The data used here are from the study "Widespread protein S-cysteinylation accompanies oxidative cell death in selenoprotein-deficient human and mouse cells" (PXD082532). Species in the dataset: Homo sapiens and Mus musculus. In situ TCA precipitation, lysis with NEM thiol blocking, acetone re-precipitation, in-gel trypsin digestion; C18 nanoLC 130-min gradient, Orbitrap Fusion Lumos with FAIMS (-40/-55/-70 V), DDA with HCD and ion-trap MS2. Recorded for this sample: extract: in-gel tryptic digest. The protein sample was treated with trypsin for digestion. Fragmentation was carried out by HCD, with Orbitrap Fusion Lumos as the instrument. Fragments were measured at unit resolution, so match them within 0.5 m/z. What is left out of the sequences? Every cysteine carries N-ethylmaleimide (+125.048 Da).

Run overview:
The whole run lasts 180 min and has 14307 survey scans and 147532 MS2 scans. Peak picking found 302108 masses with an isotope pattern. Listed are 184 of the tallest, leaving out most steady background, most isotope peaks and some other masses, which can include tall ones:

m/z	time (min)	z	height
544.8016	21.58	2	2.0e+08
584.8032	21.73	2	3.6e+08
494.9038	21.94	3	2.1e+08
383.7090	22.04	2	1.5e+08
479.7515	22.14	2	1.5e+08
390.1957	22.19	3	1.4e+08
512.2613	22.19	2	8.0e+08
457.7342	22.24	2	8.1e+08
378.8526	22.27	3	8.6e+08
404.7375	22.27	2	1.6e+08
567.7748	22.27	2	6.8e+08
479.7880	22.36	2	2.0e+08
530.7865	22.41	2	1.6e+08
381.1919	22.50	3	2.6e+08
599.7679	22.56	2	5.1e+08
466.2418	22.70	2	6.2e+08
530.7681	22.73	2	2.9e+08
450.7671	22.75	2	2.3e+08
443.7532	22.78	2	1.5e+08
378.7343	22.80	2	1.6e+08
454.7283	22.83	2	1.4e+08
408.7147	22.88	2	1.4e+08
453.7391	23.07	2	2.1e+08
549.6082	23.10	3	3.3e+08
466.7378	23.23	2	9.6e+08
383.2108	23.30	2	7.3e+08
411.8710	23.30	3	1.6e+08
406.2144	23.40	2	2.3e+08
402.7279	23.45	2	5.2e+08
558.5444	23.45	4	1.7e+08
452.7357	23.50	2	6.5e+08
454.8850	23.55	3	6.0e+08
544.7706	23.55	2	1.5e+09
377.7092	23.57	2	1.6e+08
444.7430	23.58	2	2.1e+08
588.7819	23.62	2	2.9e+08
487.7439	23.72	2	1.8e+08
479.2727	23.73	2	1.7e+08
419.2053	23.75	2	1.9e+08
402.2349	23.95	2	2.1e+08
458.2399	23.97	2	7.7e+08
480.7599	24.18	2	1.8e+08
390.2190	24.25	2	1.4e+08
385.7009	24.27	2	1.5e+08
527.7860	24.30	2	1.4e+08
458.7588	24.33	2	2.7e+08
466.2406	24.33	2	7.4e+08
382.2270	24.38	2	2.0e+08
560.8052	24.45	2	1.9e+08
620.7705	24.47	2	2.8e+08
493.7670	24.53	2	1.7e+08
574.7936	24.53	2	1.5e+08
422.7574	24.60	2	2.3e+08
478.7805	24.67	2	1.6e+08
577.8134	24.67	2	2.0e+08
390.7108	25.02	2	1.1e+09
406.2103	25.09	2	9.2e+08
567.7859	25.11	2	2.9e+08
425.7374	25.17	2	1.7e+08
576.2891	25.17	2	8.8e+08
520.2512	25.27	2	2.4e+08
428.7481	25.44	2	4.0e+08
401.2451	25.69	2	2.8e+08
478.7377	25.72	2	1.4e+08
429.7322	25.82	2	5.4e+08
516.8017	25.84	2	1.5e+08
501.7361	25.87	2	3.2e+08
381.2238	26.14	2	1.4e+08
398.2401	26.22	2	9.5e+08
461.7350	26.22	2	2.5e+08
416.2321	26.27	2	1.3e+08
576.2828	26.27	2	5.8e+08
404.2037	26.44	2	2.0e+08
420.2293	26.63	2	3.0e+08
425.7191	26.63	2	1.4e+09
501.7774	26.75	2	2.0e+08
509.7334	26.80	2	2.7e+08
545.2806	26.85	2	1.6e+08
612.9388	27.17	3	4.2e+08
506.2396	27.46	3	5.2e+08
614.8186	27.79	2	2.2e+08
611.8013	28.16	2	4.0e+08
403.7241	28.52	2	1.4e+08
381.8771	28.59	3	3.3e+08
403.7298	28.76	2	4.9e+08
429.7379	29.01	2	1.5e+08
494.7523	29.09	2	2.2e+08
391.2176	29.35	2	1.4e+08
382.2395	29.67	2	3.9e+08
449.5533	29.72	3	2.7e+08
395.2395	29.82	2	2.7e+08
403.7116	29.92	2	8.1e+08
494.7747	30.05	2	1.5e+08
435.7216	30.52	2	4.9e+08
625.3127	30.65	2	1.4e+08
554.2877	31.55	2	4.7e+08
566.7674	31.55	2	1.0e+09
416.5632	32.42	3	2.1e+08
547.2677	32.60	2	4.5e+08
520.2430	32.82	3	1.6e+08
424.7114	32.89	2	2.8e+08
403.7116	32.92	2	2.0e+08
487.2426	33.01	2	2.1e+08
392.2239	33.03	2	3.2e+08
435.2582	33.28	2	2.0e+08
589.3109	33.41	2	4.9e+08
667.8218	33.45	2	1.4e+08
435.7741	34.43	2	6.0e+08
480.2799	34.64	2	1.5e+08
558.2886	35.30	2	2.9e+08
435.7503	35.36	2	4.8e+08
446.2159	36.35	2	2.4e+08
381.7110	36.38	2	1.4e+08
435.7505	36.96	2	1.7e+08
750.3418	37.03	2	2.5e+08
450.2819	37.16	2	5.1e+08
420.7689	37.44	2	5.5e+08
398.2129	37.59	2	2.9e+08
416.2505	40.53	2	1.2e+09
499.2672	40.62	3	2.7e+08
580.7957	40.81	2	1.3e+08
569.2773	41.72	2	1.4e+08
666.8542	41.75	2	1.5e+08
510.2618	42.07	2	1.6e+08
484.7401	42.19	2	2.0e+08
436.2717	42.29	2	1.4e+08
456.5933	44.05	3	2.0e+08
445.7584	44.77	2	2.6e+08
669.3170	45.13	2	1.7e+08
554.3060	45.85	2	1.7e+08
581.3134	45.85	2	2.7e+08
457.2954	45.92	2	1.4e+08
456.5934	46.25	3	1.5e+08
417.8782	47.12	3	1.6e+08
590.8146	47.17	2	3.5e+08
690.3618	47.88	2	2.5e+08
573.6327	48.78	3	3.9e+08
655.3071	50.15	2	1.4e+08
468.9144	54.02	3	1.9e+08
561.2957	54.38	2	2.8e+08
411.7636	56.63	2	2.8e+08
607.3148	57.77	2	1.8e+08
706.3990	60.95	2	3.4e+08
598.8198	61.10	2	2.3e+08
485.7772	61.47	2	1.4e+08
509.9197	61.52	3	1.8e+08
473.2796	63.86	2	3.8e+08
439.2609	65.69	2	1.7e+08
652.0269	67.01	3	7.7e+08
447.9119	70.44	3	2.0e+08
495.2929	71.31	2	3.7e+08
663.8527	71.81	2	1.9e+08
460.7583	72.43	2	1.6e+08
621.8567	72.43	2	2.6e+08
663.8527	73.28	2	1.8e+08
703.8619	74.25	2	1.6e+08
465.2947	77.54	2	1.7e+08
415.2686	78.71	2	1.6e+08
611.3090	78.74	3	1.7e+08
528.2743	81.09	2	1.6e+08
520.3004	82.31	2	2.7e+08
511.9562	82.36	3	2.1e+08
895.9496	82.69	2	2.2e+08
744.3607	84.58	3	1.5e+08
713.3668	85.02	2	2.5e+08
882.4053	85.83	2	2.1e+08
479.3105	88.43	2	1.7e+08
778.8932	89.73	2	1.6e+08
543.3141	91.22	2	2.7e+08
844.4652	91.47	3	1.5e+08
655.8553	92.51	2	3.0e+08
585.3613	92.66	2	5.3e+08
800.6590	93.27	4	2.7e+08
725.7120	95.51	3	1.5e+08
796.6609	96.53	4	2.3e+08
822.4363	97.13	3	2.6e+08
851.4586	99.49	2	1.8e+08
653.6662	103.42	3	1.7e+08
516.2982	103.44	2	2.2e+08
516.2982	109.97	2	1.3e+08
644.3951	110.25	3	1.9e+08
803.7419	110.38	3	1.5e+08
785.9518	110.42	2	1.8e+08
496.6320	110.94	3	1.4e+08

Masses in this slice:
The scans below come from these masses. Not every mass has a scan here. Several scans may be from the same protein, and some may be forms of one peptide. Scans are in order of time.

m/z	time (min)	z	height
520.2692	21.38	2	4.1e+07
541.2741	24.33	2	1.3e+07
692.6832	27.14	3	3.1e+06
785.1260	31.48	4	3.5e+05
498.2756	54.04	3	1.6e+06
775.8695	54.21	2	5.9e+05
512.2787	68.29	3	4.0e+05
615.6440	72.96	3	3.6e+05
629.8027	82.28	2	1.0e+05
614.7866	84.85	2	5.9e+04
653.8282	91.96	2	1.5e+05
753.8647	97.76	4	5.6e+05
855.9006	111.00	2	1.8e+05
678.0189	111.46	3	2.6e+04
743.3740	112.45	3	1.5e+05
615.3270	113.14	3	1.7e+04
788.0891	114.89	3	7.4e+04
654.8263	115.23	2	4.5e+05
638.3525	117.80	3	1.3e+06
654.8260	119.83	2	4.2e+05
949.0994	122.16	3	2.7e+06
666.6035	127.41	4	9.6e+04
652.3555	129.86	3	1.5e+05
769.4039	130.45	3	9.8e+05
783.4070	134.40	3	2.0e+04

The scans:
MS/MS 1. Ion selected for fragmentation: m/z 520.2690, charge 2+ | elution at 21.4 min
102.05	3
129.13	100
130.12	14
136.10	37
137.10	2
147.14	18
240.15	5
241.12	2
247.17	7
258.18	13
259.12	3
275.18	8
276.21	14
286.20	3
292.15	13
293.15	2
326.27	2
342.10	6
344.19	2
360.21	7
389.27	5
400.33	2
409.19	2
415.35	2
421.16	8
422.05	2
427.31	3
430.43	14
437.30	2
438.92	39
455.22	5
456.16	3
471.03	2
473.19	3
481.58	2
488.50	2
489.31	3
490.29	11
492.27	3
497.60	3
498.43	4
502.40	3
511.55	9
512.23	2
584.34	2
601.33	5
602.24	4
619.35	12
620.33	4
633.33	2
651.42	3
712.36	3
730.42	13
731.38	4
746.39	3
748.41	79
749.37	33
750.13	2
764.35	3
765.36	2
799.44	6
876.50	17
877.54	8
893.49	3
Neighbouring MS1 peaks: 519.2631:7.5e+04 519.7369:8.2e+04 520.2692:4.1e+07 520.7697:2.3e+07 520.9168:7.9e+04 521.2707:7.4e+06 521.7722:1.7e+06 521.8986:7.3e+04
Proposed sequence: YKEETIEK (0.99)
Source protein: Large ribosomal subunit protein uL24 (RPL26, P61254, Homo sapiens)
Fragment ions: 129.13 y1-H2O; 147.14 y1; 258.18 y2-H2O; 275.18 b2-NH3; 276.21 y2; 292.15 b2; 389.27 y3; 421.16 b3; 422.05 b3 isotope; 438.92 y7++; 490.29 y4; 511.55 precursor-H2O++; 601.33 y5-H2O; 619.35 y5; 620.33 y5 isotope; 633.33 b5-H2O; 651.42 b5; 730.42 y6-H2O; 746.39 b6-H2O; 748.41 y6; 749.37 y6 isotope; 764.35 b6; 876.50 y7; 877.54 y7 isotope; 893.49 b7

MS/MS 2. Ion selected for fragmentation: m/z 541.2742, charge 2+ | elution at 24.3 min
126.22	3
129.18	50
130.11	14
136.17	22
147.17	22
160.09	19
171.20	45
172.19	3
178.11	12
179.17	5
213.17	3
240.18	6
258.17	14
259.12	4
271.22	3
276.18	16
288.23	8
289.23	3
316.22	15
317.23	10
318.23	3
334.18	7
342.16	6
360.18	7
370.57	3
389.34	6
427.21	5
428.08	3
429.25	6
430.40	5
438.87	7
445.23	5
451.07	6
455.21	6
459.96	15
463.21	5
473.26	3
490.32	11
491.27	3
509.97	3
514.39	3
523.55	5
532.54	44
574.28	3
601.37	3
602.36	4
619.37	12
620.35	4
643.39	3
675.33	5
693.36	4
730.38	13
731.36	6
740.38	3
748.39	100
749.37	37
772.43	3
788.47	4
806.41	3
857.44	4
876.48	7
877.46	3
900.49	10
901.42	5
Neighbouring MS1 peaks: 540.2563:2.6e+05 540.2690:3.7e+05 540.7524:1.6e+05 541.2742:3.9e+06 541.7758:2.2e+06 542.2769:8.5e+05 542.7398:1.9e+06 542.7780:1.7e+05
Compared with scan 1, the neutral mass is about 42.01 Da heavier. Shared peaks include scan 1's y1, y2, y3, y4, y5, y6 and y7. Shifted by that mass: scan 1's b2 to 334.18, b3 to 463.21, b5 to 693.36, b6 to 806.41.
Proposed sequence: (ac)-YKEETIEK (0.85) / something else (0.15)
Source protein: Large ribosomal subunit protein uL24 (RPL26, P61254, Homo sapiens)
Fragment ions: 129.18 y1-H2O; 136.17 imm(Y); 147.17 y1; 178.11 a1; 258.17 y2-H2O; 276.18 y2; 316.22 b2-H2O; 334.18 b2; 389.34 y3; 445.23 b3-H2O; 463.21 b3; 473.26 y4-NH3; 490.32 y4; 491.27 y4 isotope; 532.54 precursor-H2O++; 574.28 b4-H2O; 601.37 y5-H2O; 602.36 y5-NH3; 619.37 y5; 620.35 y5 isotope; 675.33 b5-H2O; 693.36 b5; 730.38 y6-H2O; 748.39 y6; 749.37 y6 isotope; 788.47 b6-H2O; 806.41 b6; 876.48 y7; 877.46 y7 isotope

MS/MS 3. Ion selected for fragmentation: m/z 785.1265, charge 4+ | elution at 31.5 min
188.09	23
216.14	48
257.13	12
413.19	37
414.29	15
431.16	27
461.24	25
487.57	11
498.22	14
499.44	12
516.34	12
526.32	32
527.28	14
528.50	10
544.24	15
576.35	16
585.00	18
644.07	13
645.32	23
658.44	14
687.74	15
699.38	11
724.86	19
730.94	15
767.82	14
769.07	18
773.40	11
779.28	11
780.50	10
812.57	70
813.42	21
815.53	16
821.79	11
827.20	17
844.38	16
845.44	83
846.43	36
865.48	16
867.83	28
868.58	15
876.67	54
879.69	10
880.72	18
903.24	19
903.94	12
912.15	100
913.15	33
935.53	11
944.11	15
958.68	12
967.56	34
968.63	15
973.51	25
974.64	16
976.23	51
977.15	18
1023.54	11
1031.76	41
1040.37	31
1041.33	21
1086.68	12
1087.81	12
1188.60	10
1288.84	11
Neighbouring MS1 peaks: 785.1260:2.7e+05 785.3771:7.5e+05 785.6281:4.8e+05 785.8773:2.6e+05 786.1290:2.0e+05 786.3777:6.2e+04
Proposed sequence: NTNTINN(deam)GTQQQAQSM(ox)TTTIKPGDDWKK (0.80) / NTNTIN(deam)NGTQQQAQSM(ox)TTTIKPGDDWKK (0.10)
Source protein: Probable ATP-dependent RNA helicase DDX6 (DDX6, P26196, Homo sapiens)
Fragment ions, assuming the first: 188.09 a2; 216.14 b2; 413.19 b4-H2O; 431.16 b4; 461.24 y3; 526.32 b5-H2O; 544.24 b5; 576.35 y4; 658.44 b6 or b12++; 769.07 y13++; 773.40 b7; 812.57 y14++; 845.44 y7; 846.43 y7 isotope; 876.67 y15++; 912.15 y16++; 973.51 y8; 974.64 y8 isotope; 976.23 y17++ or b18++; 1040.37 y18++; 1086.68 y9

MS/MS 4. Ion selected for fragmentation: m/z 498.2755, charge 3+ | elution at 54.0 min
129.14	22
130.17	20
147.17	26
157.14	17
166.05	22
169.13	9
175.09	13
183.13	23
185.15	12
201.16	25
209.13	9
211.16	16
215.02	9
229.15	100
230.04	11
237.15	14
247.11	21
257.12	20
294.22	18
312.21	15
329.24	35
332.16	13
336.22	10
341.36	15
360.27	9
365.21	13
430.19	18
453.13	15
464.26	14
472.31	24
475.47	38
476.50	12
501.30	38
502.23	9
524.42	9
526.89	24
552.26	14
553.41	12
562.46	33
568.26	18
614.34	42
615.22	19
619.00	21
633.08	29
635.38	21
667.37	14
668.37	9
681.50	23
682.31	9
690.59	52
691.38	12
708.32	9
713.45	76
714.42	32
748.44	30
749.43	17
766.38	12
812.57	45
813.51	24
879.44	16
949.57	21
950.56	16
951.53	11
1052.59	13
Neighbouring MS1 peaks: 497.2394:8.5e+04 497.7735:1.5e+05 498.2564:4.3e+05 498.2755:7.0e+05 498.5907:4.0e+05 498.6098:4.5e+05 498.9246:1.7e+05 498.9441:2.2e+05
Proposed sequence: LDDTVHVVIATPGR (0.99)
Source protein: Probable ATP-dependent RNA helicase DDX6 (DDX6, P26196, Homo sapiens)
Fragment ions: 157.14 y1-H2O; 175.09 y1; 201.16 a2; 211.16 b2-H2O; 229.15 b2; 312.21 y3-NH3; 329.24 y3; 341.36 b6++; 430.19 y4; 475.47 y9++; 501.30 y5; 502.23 y5 isotope; 614.34 y6; 615.22 y6 isotope; 633.08 y12++; 690.59 y13++; 713.45 y7; 714.42 y7 isotope; 812.57 y8; 813.51 y8 isotope; 879.44 b8; 949.57 y9; 950.56 y9 isotope

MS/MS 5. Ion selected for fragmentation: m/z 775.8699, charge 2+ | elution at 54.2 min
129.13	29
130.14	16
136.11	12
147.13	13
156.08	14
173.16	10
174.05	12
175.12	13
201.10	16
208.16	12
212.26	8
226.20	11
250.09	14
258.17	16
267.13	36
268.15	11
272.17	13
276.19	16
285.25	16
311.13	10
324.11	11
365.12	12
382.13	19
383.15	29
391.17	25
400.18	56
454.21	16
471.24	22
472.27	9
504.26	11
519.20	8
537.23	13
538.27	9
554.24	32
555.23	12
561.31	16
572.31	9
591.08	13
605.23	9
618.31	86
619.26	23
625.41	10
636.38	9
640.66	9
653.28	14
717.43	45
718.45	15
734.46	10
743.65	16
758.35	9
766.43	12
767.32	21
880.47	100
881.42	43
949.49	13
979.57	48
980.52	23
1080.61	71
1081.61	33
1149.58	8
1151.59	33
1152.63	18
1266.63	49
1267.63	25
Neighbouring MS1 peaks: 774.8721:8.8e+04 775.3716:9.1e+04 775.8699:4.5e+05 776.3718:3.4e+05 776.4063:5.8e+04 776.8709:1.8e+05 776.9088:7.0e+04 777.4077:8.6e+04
Proposed sequence: (ac)-NQDATVYVGGLDEK (0.25) / something else (0.75)
Source protein: Splicing factor 3B subunit 4 (SF3B4, Q15427, Homo sapiens), if the peptide is right
Fragment ions: 129.13 a1 or y1-H2O; 136.11 imm(Y); 147.13 y1; 258.17 y2-H2O; 267.13 b2-H2O; 276.19 y2; 285.25 b2; 382.13 b3-H2O; 383.15 b3-NH3; 391.17 y3; 400.18 b3; 454.21 b4-NH3; 471.24 b4; 472.27 b4 isotope; 504.26 y4; 554.24 b5-H2O; 561.31 y5; 572.31 b5; 618.31 y6; 619.26 y6 isotope; 653.28 b6-H2O; 717.43 y7; 718.45 y7 isotope; 880.47 y8; 881.42 y8 isotope; 979.57 y9; 980.52 y9 isotope; 1080.61 y10; 1081.61 y10 isotope; 1151.59 y11; 1152.63 y11 isotope; 1266.63 y12; 1267.63 y12 isotope

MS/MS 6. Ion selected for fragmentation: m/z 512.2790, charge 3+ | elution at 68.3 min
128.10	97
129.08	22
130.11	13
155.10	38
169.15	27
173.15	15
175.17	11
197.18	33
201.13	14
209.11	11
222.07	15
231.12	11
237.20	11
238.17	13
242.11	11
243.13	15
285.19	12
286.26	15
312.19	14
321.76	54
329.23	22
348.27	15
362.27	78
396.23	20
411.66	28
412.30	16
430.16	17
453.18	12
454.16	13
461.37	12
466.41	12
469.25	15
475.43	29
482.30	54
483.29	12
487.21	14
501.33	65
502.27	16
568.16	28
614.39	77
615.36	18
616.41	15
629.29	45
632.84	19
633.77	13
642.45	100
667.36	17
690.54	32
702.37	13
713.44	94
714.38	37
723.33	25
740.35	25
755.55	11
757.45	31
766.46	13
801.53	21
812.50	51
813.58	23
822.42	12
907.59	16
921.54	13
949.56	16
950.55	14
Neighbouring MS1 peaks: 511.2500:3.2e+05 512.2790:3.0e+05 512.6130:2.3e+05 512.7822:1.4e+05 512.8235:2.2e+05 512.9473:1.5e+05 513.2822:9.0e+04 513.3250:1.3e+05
Relative to scan 4, this peptide measures about 42.01 Da heavier. Recurring here: scan 4's y5, y6, y7, y8, y9, y9++, y12++ and y13++. Shifted by that mass, divided by the ion's charge: scan 4's b6++ to 362.27, b8 to 921.54.
Proposed sequence: (ac)-LDDTVHVVIATPGR (0.85) / something else (0.15)
Source protein: Probable ATP-dependent RNA helicase DDX6 (DDX6, P26196, Homo sapiens)
Fragment ions: 128.10 a1; 175.17 y1; 243.13 a2; 312.19 y3-NH3; 329.23 y3; 362.27 b6++; 411.66 b7++; 430.16 y4; 461.37 b8++; 469.25 b4-H2O; 475.43 y9++; 487.21 b4; 501.33 y5; 502.27 y5 isotope; 614.39 y6; 615.36 y6 isotope; 632.84 y12++; 690.54 y13++; 713.44 y7; 714.38 y7 isotope; 723.33 b6; 812.50 y8; 813.58 y8 isotope; 822.42 b7; 921.54 b8; 949.56 y9

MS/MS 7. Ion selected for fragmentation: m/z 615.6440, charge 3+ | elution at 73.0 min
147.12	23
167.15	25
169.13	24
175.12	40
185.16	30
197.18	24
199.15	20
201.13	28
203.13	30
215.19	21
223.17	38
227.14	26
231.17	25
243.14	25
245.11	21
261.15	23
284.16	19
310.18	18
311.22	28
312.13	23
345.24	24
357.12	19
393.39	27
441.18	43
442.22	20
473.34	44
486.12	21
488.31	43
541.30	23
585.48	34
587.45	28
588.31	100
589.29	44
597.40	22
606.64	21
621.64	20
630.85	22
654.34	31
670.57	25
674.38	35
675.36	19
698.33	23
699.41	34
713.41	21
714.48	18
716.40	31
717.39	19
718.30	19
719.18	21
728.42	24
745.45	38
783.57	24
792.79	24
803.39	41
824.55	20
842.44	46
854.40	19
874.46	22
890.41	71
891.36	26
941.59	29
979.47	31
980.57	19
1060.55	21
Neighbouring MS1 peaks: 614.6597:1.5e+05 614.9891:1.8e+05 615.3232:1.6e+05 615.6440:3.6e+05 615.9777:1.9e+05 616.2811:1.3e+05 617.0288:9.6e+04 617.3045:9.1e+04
Proposed sequence: TENPVIMGLSSQN(deam)GQLR (0.99)
Source protein: Probable ATP-dependent RNA helicase DDX6 (DDX6, P26196, Homo sapiens)
Fragment ions: 175.12 y1; 203.13 a2; 231.17 b2; 345.24 b3; 473.34 y4; 541.30 b5; 587.45 y11-H2O++; 588.31 y5; 589.29 y5 isotope; 654.34 b6; 698.33 y6-H2O; 716.40 y6; 803.39 y7; 842.44 b8; 890.41 y8; 891.36 y8 isotope; 1060.55 y10

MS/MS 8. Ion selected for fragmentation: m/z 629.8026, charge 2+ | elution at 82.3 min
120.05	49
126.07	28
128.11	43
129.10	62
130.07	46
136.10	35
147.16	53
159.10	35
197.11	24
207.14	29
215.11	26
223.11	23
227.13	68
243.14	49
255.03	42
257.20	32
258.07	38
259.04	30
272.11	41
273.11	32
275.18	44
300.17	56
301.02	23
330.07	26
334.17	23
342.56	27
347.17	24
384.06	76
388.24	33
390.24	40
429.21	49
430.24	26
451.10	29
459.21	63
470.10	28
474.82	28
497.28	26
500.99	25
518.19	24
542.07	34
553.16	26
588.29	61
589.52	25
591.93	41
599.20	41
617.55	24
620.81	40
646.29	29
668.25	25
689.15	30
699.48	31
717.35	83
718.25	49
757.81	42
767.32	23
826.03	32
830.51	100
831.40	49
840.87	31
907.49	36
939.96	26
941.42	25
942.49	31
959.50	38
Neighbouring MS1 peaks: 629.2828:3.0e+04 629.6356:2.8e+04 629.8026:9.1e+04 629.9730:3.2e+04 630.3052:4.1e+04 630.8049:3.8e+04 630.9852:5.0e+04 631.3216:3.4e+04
Proposed sequence: CAELEEALQK (0.99)
Source protein: Citron Rho-interacting kinase (CIT, O14578, Homo sapiens)
Fragment ions: 129.10 y1-H2O; 147.16 y1; 257.20 y2-H2O; 272.11 a2; 275.18 y2; 300.17 b2; 388.24 y3; 429.21 b3; 459.21 y4; 588.29 y5; 620.81 precursor-H2O++; 717.35 y6; 718.25 y6 isotope; 830.51 y7; 831.40 y7 isotope; 941.42 y8-H2O; 959.50 y8

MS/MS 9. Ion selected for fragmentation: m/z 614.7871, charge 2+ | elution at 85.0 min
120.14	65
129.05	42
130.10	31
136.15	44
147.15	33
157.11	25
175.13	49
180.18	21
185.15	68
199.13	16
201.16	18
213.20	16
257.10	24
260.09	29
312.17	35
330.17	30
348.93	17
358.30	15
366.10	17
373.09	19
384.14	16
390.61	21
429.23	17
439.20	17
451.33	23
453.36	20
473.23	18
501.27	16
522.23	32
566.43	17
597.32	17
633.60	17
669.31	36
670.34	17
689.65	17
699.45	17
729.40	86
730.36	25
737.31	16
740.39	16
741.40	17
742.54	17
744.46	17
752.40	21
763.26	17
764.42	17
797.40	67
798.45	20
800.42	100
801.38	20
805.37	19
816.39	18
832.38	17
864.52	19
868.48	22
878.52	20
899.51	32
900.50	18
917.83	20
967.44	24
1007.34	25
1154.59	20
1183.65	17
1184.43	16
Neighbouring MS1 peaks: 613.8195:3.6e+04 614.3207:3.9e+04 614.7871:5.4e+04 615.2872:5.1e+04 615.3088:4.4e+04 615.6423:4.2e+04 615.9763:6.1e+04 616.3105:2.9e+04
Proposed sequence: CTVAYLYDR (0.99)
Source protein: DNA replication complex GINS protein PSF1 (GINS1, Q14691, Homo sapiens)
Fragment ions: 136.15 imm(Y); 157.11 y1-H2O; 175.13 y1; 201.16 a1; 312.17 b2-H2O; 330.17 b2; 429.23 b3; 453.36 y3; 566.43 y4; 729.40 y5; 730.36 y5 isotope; 800.42 y6; 801.38 y6 isotope; 899.51 y7; 900.50 y7 isotope

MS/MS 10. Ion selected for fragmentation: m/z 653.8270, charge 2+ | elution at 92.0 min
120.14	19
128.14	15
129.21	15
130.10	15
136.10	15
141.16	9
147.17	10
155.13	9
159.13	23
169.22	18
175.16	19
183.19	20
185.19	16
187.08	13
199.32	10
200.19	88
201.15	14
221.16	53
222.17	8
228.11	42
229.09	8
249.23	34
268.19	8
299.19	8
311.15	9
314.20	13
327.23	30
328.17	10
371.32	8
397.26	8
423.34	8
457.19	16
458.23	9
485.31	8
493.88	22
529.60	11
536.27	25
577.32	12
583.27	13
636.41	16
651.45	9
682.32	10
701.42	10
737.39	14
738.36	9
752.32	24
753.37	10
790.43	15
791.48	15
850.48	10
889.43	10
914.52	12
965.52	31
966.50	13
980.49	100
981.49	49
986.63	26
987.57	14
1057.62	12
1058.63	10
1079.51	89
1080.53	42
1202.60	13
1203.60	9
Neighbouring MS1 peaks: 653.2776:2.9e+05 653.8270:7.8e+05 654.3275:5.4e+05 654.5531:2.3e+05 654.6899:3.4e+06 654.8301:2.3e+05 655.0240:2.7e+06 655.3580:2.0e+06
Proposed sequence: NLVCTDLFTR (0.99)
Source protein: Probable ATP-dependent RNA helicase DDX6 (DDX6, P26196, Homo sapiens)
Fragment ions: 120.14 imm(F); 175.16 y1; 200.19 a2; 228.11 b2; 299.19 a3; 327.23 b3; 423.34 y3; 536.27 y4; 651.45 y5; 752.32 y6; 980.49 y7; 981.49 y7 isotope; 1079.51 y8; 1080.53 y8 isotope

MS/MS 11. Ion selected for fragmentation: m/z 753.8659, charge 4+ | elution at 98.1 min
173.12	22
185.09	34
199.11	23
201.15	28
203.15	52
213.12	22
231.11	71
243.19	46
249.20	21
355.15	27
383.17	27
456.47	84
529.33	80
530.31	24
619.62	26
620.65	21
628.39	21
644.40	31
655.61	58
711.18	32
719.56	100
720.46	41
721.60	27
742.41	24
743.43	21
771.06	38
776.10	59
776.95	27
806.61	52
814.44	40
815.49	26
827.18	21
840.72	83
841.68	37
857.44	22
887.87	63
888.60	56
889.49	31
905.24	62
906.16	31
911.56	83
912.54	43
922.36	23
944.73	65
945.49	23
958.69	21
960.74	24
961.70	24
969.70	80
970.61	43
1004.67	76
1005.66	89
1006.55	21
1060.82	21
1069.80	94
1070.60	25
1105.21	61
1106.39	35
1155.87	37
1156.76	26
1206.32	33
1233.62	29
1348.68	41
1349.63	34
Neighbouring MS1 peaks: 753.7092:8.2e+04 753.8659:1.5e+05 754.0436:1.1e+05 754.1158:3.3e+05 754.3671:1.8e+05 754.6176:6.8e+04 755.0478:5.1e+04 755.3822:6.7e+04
Proposed sequence: TELEETTAEAEEEIQALTAHRDEIQR (0.99)
Source protein: Citron Rho-interacting kinase (CIT, O14578, Homo sapiens)
Fragment ions: 203.15 a2; 213.12 b2-H2O; 231.11 b2; 655.61 y11++; 719.56 y12++; 771.06 y20+++; 776.10 y13++; 840.72 y14++; 857.44 b8-H2O; 887.87 b16++; 905.24 y15++; 944.73 b17++; 960.74 y16-H2O++; 969.70 y16++; 1069.80 y18++; 1105.21 y19++; 1155.87 y20++; 1206.32 y21++

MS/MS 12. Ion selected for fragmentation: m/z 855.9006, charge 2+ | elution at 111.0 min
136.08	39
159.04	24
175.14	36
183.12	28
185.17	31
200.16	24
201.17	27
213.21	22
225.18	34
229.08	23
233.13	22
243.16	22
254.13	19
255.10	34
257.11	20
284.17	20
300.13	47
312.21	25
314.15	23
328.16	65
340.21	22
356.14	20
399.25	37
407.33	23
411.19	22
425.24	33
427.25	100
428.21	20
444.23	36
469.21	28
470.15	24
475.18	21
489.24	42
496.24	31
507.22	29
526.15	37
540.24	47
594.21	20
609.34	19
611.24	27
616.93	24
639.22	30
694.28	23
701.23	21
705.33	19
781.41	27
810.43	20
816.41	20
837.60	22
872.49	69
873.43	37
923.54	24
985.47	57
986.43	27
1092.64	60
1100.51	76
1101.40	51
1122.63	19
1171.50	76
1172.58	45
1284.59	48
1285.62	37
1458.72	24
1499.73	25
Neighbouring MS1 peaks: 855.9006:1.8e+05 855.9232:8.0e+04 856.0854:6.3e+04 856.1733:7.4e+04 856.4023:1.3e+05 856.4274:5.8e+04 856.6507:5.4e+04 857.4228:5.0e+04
Proposed sequence: CVVLADGFYEWQR (0.99)
Source protein: Abasic site processing protein HMCES (HMCES, Q96FZ2, Homo sapiens)
Fragment ions: 136.08 imm(Y); 159.04 imm(W); 175.14 y1; 201.17 a1; 300.13 a2; 328.16 b2; 399.25 a3; 427.25 b3; 428.21 b3 isotope; 489.24 y3; 540.24 b4; 611.24 b5; 781.41 y5; 985.47 y7; 986.43 y7 isotope; 1100.51 y8; 1101.40 y8 isotope; 1171.50 y9; 1172.58 y9 isotope; 1284.59 y10; 1285.62 y10 isotope

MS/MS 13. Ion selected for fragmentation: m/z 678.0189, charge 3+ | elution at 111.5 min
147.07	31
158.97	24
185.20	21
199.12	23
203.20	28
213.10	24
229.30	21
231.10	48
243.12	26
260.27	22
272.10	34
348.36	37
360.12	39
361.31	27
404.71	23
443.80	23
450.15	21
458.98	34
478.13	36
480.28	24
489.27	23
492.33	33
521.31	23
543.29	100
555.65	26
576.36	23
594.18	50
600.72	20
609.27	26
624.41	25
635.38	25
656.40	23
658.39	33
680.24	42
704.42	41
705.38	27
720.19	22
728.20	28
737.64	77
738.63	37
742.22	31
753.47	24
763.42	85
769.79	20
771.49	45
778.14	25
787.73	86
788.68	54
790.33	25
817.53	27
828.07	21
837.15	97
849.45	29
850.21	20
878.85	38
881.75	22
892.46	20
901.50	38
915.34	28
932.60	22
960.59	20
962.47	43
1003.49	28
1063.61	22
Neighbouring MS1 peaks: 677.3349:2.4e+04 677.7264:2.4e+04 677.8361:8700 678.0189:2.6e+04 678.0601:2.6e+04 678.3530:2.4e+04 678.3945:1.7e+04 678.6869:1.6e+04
Proposed sequence: unidentified

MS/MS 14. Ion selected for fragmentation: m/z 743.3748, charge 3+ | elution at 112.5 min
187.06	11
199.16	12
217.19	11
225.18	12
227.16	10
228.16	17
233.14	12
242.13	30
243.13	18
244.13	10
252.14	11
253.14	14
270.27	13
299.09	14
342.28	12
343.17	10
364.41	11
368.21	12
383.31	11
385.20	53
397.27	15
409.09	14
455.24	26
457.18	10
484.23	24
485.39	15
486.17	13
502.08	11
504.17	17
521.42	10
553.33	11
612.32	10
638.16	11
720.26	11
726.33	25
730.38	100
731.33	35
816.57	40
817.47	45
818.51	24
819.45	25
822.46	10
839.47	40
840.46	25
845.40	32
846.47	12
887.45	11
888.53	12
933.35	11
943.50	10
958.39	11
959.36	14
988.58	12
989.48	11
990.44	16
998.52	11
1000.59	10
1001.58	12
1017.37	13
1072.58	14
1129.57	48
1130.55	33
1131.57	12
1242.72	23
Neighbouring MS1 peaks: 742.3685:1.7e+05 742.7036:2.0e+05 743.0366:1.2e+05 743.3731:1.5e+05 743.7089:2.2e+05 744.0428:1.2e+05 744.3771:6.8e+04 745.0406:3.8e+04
Proposed sequence: not identified

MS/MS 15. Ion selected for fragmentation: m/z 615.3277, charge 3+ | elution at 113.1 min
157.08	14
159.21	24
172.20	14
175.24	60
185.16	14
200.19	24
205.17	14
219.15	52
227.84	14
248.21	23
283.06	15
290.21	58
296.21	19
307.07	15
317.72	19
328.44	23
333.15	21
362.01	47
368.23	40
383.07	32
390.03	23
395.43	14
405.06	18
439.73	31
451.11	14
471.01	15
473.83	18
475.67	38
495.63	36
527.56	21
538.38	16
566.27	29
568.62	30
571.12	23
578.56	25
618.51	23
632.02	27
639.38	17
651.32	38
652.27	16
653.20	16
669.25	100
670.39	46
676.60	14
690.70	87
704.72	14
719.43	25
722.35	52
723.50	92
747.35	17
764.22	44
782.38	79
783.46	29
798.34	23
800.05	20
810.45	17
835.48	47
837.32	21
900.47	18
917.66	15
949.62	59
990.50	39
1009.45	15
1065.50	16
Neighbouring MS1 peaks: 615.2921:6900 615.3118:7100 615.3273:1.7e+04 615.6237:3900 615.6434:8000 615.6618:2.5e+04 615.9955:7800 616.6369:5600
Proposed sequence: (+26)-FGHLGLAINLITYDDR (0.75) / something else (0.25)
Source protein: Probable ATP-dependent RNA helicase DDX6 (DDX6, P26196, Homo sapiens), if the peptide is right
Fragment ions: 157.08 y1-H2O; 175.24 y1; 290.21 y2; 362.01 b7++; 368.23 b3; 405.06 y3; 475.67 b9++; 538.38 b5; 651.32 b6; 652.27 b6 isotope; 669.25 y5; 670.39 y5 isotope; 722.35 b7; 782.38 y6; 783.46 y6 isotope; 835.48 b8 or b15++; 949.62 b9; 1009.45 y8

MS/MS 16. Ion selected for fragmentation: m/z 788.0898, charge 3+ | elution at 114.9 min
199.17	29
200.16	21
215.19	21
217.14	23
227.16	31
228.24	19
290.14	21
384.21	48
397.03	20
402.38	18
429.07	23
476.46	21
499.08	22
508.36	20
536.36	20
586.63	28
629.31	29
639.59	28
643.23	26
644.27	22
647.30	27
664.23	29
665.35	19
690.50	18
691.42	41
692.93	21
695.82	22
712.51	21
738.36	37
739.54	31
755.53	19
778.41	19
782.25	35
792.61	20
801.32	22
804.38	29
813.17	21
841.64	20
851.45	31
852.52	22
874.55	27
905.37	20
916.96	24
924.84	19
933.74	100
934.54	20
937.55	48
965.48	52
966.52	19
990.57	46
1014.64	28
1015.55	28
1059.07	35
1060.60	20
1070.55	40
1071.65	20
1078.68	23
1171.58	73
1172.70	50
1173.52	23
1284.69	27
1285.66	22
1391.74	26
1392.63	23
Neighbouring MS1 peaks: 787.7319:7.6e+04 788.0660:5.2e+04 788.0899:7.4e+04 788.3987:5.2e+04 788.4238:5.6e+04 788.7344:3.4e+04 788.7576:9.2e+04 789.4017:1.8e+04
Proposed sequence: (ac)-FGHLGLAINLITYDDRFNLK (0.70) / something else (0.30)
Source protein: Probable ATP-dependent RNA helicase DDX6 (DDX6, P26196, Homo sapiens), if the peptide is right
Fragment ions: 384.21 b3; 429.07 y10+++; 643.23 y10++; 647.30 b12++; 690.50 y11-H2O++; 738.36 b7; 782.25 precursor-H2O+++; 813.17 y13++; 851.45 b8; 905.37 y15++; 933.74 y16++; 937.55 a9; 965.48 b9; 966.52 b9 isotope; 1059.07 y18++; 1060.60 b10-H2O; 1070.55 y8; 1071.65 y8 isotope; 1078.68 b10; 1171.58 y9; 1172.70 y9 isotope; 1284.69 y10; 1285.66 y10 isotope

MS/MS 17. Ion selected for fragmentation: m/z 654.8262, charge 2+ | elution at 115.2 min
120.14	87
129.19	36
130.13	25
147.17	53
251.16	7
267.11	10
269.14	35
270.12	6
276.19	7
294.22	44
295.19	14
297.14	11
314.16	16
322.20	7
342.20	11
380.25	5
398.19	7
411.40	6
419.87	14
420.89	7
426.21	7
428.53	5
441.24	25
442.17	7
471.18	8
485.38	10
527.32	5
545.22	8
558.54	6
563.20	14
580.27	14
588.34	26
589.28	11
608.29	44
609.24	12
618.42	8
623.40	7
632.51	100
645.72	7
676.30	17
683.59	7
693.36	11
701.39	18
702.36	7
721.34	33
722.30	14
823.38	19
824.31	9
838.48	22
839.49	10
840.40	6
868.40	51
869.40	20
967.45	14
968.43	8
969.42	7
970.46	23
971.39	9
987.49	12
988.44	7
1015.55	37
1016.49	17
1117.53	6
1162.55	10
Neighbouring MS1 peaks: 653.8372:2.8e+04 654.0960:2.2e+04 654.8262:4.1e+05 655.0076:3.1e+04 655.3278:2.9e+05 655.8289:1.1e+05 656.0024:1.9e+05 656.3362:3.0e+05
Proposed sequence: CLEHLFFFK (0.99)
Source protein: Retinoic acid receptor RXR-beta (RXRB, P28702, Homo sapiens) (or a close relative)
Fragment ions: 120.14 imm(F); 129.19 y1-H2O; 147.17 y1; 276.19 y2-H2O; 294.22 y2; 314.16 a2; 342.20 b2; 419.87 y6++; 441.24 y3; 442.17 y3 isotope; 471.18 b3; 580.27 a4; 588.34 y4; 589.28 y4 isotope; 608.29 b4; 609.24 b4 isotope; 693.36 a5; 701.39 y5; 702.36 y5 isotope; 721.34 b5; 722.30 b5 isotope; 838.48 y6; 839.49 y6 isotope; 868.40 b6; 869.40 b6 isotope; 967.45 y7; 968.43 y7 isotope; 987.49 a7; 1015.55 b7; 1016.49 b7 isotope; 1162.55 b8

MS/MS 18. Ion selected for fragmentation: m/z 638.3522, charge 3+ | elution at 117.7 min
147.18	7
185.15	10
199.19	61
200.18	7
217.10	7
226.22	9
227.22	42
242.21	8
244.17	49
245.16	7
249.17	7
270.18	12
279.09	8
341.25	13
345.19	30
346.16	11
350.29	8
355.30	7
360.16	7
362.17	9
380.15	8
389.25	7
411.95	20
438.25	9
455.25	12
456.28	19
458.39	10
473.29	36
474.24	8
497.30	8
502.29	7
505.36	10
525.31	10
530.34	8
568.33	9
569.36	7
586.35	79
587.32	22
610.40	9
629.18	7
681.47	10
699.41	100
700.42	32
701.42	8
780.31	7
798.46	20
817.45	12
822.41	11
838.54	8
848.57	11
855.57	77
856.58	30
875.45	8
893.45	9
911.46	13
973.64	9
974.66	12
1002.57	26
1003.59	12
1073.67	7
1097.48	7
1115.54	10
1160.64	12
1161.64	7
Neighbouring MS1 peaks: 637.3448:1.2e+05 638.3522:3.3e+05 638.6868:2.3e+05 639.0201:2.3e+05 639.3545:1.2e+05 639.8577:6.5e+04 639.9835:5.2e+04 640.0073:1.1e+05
Proposed sequence: LLYDTFSAFGVILQTPK (0.99)
Source protein: Splicing factor 3B subunit 4 (SF3B4, Q15427, Homo sapiens)
Fragment ions: 147.18 y1; 199.19 a2; 226.22 y2-H2O; 227.22 b2; 244.17 y2; 345.19 y3; 350.29 y6++; 362.17 a3; 455.25 y4-H2O; 456.28 b8++ or y4-NH3; 473.29 y4; 474.24 y4 isotope; 502.29 y9++; 505.36 b4; 568.33 y5-H2O; 586.35 y5; 587.32 y5 isotope; 681.47 y6-H2O; 699.41 y6; 700.42 y6 isotope; 798.46 y7; 822.41 b7-H2O; 838.54 y8-NH3; 855.57 y8; 856.58 y8 isotope; 893.45 b8-H2O; 911.46 b8; 1002.57 y9; 1003.59 y9 isotope; 1073.67 y10; 1097.48 b10-H2O; 1115.54 b10; 1160.64 y11; 1161.64 y11 isotope

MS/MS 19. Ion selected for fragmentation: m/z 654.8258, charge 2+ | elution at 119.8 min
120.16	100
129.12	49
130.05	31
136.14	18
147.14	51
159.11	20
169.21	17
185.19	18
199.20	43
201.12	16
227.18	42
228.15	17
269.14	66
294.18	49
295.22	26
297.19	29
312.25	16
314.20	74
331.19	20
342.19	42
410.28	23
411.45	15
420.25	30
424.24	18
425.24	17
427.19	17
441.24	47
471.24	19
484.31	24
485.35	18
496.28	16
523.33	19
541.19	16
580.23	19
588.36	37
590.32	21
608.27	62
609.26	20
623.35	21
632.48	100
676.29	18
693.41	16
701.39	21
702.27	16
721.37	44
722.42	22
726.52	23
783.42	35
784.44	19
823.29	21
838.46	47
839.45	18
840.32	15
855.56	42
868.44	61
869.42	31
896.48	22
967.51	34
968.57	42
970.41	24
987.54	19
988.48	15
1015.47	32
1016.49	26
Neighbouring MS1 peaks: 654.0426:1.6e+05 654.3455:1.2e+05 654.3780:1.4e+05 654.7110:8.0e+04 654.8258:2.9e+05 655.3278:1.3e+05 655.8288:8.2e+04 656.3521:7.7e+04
Same precursor as scan 17, but 5 min later. Shared peaks include scan 17's b7, y1, y2, y3, y4, y5, y6 and y7.
Proposed sequence: CLEHLFFFK (0.99)
Source protein: Retinoic acid receptor RXR-beta (RXRB, P28702, Homo sapiens) (or a close relative)
Fragment ions: 120.16 imm(F); 129.12 y1-H2O; 147.14 y1; 201.12 a1; 294.18 y2; 314.20 a2; 342.19 b2; 424.24 y3-NH3; 441.24 y3; 471.24 b3; 484.31 y7++; 580.23 a4; 588.36 y4; 590.32 b4-H2O; 608.27 b4; 609.26 b4 isotope; 693.41 a5; 701.39 y5; 721.37 b5; 722.42 b5 isotope; 838.46 y6; 839.45 y6 isotope; 868.44 b6; 869.42 b6 isotope; 967.51 y7; 987.54 a7; 1015.47 b7; 1016.49 b7 isotope

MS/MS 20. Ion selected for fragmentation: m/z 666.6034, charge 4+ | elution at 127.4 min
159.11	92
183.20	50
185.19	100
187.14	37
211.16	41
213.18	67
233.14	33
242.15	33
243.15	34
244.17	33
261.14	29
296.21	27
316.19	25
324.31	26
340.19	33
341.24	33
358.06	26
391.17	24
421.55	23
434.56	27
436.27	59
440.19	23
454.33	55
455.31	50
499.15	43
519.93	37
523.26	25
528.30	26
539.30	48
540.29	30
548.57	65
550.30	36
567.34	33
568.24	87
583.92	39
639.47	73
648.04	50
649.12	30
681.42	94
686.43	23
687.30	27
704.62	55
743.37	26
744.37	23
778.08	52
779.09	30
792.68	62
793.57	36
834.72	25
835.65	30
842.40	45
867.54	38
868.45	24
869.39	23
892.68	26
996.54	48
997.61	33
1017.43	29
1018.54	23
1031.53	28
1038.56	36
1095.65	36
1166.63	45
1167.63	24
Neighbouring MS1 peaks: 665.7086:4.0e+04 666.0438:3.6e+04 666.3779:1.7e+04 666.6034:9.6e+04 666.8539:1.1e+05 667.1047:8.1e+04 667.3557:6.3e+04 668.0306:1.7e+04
Proposed sequence: (ac)-VSEPLLWELFLQAGPVVNTHM(ox)PK (0.80) / something else (0.20)
Source protein: Splicing factor 3B subunit 4 (SF3B4, Q15427, Homo sapiens), if the peptide is right
Fragment ions: 159.11 imm(W); 211.16 b2-H2O; 244.17 y2; 340.19 b3-H2O; 358.06 b3; 391.17 y3; 519.93 y9++; 528.30 y4; 550.30 b5-H2O; 568.24 b5; 583.92 y11++; 648.04 y12++; 681.42 b6; 704.62 y13++; 743.37 y6; 778.08 y14++; 834.72 y15++; 842.40 y7; 867.54 b7; 868.45 b7 isotope; 996.54 b8; 997.61 b8 isotope; 1038.56 y9; 1095.65 y10; 1166.63 y11; 1167.63 y11 isotope

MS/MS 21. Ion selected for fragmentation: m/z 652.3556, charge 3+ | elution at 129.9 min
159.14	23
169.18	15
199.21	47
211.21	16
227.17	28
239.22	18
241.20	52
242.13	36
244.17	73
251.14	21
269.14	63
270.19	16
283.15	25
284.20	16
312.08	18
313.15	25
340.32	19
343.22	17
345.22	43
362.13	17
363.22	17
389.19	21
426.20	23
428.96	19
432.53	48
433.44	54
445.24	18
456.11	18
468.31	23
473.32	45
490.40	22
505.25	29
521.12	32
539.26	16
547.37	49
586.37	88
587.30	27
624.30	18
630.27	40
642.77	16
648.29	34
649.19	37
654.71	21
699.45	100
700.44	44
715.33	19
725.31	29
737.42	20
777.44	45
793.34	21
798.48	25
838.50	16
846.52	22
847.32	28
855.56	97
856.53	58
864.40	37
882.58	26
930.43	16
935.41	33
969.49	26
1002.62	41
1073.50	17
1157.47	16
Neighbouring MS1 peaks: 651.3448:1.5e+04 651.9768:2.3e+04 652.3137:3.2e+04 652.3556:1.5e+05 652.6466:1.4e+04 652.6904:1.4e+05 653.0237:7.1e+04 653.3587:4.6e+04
Against scan 18, the neutral mass is about 42.01 Da heavier. The peaks in common include scan 18's y2, y3, y4, y5, y6, y7, y8 and y9. Shifted by that mass: that scan's b2 to 269.14, b4 to 547.37, b10 to 1157.47.
Proposed sequence: (ac)-LLYDTFSAFGVILQTPK (0.85) / something else (0.15)
Source protein: Splicing factor 3B subunit 4 (SF3B4, Q15427, Homo sapiens)
Fragment ions: 227.17 y2-NH3; 241.20 a2; 244.17 y2; 251.14 b2-H2O; 269.14 b2; 345.22 y3; 468.31 b8-H2O++; 473.32 y4; 547.37 b4; 586.37 y5; 587.30 y5 isotope; 648.29 b5; 654.71 y12++; 699.45 y6; 700.44 y6 isotope; 777.44 b6-H2O; 798.48 y7; 838.50 y8-NH3; 855.56 y8; 864.40 b7-H2O; 882.58 b7; 1002.62 y9; 1157.47 b10

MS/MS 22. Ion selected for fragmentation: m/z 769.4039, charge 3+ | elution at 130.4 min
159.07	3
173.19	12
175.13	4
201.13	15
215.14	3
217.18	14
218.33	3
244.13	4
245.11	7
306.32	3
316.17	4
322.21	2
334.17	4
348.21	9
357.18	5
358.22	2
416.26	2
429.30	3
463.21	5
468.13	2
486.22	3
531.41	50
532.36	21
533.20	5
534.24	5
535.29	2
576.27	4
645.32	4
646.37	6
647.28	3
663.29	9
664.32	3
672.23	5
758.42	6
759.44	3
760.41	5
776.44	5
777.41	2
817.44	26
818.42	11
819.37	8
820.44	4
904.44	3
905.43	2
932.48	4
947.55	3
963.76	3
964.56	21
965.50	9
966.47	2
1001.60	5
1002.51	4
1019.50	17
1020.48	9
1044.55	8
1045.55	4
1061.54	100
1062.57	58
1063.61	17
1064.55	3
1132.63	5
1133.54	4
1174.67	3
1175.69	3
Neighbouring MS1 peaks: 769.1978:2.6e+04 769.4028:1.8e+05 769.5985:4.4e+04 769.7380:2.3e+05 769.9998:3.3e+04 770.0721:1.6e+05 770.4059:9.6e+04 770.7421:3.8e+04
Proposed sequence: SIFWELQDIIPFGNNPIFR (0.99)
Source protein: Delta(24)-sterol reductase (DHCR24, Q15392, Homo sapiens)
Fragment ions: 159.07 imm(W); 173.19 a2; 175.13 y1; 201.13 b2; 322.21 y2; 348.21 b3; 531.41 y9++; 532.36 y4; 533.20 y4 isotope; 534.24 b4; 535.29 b4 isotope; 645.32 b5-H2O; 646.37 y5; 647.28 y5 isotope; 663.29 b5; 664.32 b5 isotope; 758.42 b6-H2O; 759.44 b6-H2O isotope; 760.41 y6; 776.44 b6; 777.41 b6 isotope; 817.44 y7; 818.42 y7 isotope; 904.44 b7; 905.43 b7 isotope; 964.56 y8; 965.50 y8 isotope; 1019.50 b8; 1020.48 b8 isotope; 1044.55 y9-NH3 or y17-H2O++; 1061.54 y9; 1062.57 y9 isotope; 1132.63 b9; 1133.54 b9 isotope; 1174.67 y10

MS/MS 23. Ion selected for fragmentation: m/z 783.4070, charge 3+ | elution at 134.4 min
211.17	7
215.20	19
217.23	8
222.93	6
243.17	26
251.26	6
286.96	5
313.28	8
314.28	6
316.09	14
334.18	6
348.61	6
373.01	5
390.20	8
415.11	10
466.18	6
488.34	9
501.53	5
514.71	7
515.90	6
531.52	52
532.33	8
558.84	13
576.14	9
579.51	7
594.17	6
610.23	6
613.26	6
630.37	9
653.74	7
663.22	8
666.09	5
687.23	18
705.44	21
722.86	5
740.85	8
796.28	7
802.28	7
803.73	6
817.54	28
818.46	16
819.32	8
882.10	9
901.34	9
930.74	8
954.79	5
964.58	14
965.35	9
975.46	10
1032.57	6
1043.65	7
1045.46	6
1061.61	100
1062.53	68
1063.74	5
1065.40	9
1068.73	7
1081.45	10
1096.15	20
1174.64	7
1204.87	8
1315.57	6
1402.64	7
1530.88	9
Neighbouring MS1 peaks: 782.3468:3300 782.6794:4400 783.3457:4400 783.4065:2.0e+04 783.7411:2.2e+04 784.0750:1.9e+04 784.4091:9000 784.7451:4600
Against scan 22, the neutral mass is about 42.01 Da heavier. Shared peaks include that scan's y7, y8, y9 and y9++. Moved by the same mass: scan 22's b2 to 243.17, b3 to 390.20, b5 to 705.44.
Proposed sequence: (ac)-SIFWELQDIIPFGNNPIFR (0.85) / something else (0.15)
Source protein: Delta(24)-sterol reductase (DHCR24, Q15392, Homo sapiens)
Fragment ions: 215.20 a2; 243.17 b2; 390.20 b3; 531.52 y9++; 705.44 b5; 817.54 y7; 964.58 y8; 1061.61 y9; 1062.53 y9 isotope; 1530.88 y13

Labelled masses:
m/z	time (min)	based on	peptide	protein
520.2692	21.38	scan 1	YKEETIEK	RPL26
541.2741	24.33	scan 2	(ac)-YKEETIEK	RPL26
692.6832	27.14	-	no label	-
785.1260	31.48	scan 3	NTNTINN(deam)GTQQQAQSM(ox)TTTIKPGDDWKK (site uncertain)	DDX6
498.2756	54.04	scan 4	LDDTVHVVIATPGR	DDX6
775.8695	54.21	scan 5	(ac)-NQDATVYVGGLDEK (only a guess)	SF3B4, if the peptide is right
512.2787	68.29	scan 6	(ac)-LDDTVHVVIATPGR	DDX6
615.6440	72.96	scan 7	TENPVIMGLSSQN(deam)GQLR	DDX6
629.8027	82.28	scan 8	CAELEEALQK	CIT
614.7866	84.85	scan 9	CTVAYLYDR	GINS1
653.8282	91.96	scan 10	NLVCTDLFTR	DDX6
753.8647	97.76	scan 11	TELEETTAEAEEEIQALTAHRDEIQR	CIT
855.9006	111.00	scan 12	CVVLADGFYEWQR	HMCES
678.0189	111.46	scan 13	no label	-
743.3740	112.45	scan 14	no label	-
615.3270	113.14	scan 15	(+26)-FGHLGLAINLITYDDR (uncertain)	DDX6, if the peptide is right
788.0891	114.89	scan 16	(ac)-FGHLGLAINLITYDDRFNLK (uncertain)	DDX6, if the peptide is right
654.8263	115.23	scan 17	CLEHLFFFK	RXRB (or a close relative)
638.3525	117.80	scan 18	LLYDTFSAFGVILQTPK	SF3B4
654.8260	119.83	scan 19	CLEHLFFFK	RXRB (or a close relative)
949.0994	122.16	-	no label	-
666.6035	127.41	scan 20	(ac)-VSEPLLWELFLQAGPVVNTHM(ox)PK (uncertain)	SF3B4, if the peptide is right
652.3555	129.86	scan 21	(ac)-LLYDTFSAFGVILQTPK	SF3B4
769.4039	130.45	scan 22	SIFWELQDIIPFGNNPIFR	DHCR24
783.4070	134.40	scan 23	(ac)-SIFWELQDIIPFGNNPIFR	DHCR24

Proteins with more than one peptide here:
- Scans 3, 4, 6, 7 and 10: 4 peptides of Probable ATP-dependent RNA helicase DDX6 (DDX6, P26196, Homo sapiens). These scans cover residues 6-22, 47-74, 212-225 and 387-396 of its 483 residues. Scans 15 and 16 may belong here too.
- Scans 8 and 11: 2 peptides of Citron Rho-interacting kinase (CIT, O14578, Homo sapiens). These scans cover residues 909-934 and 1272-1281 of its 2027 residues.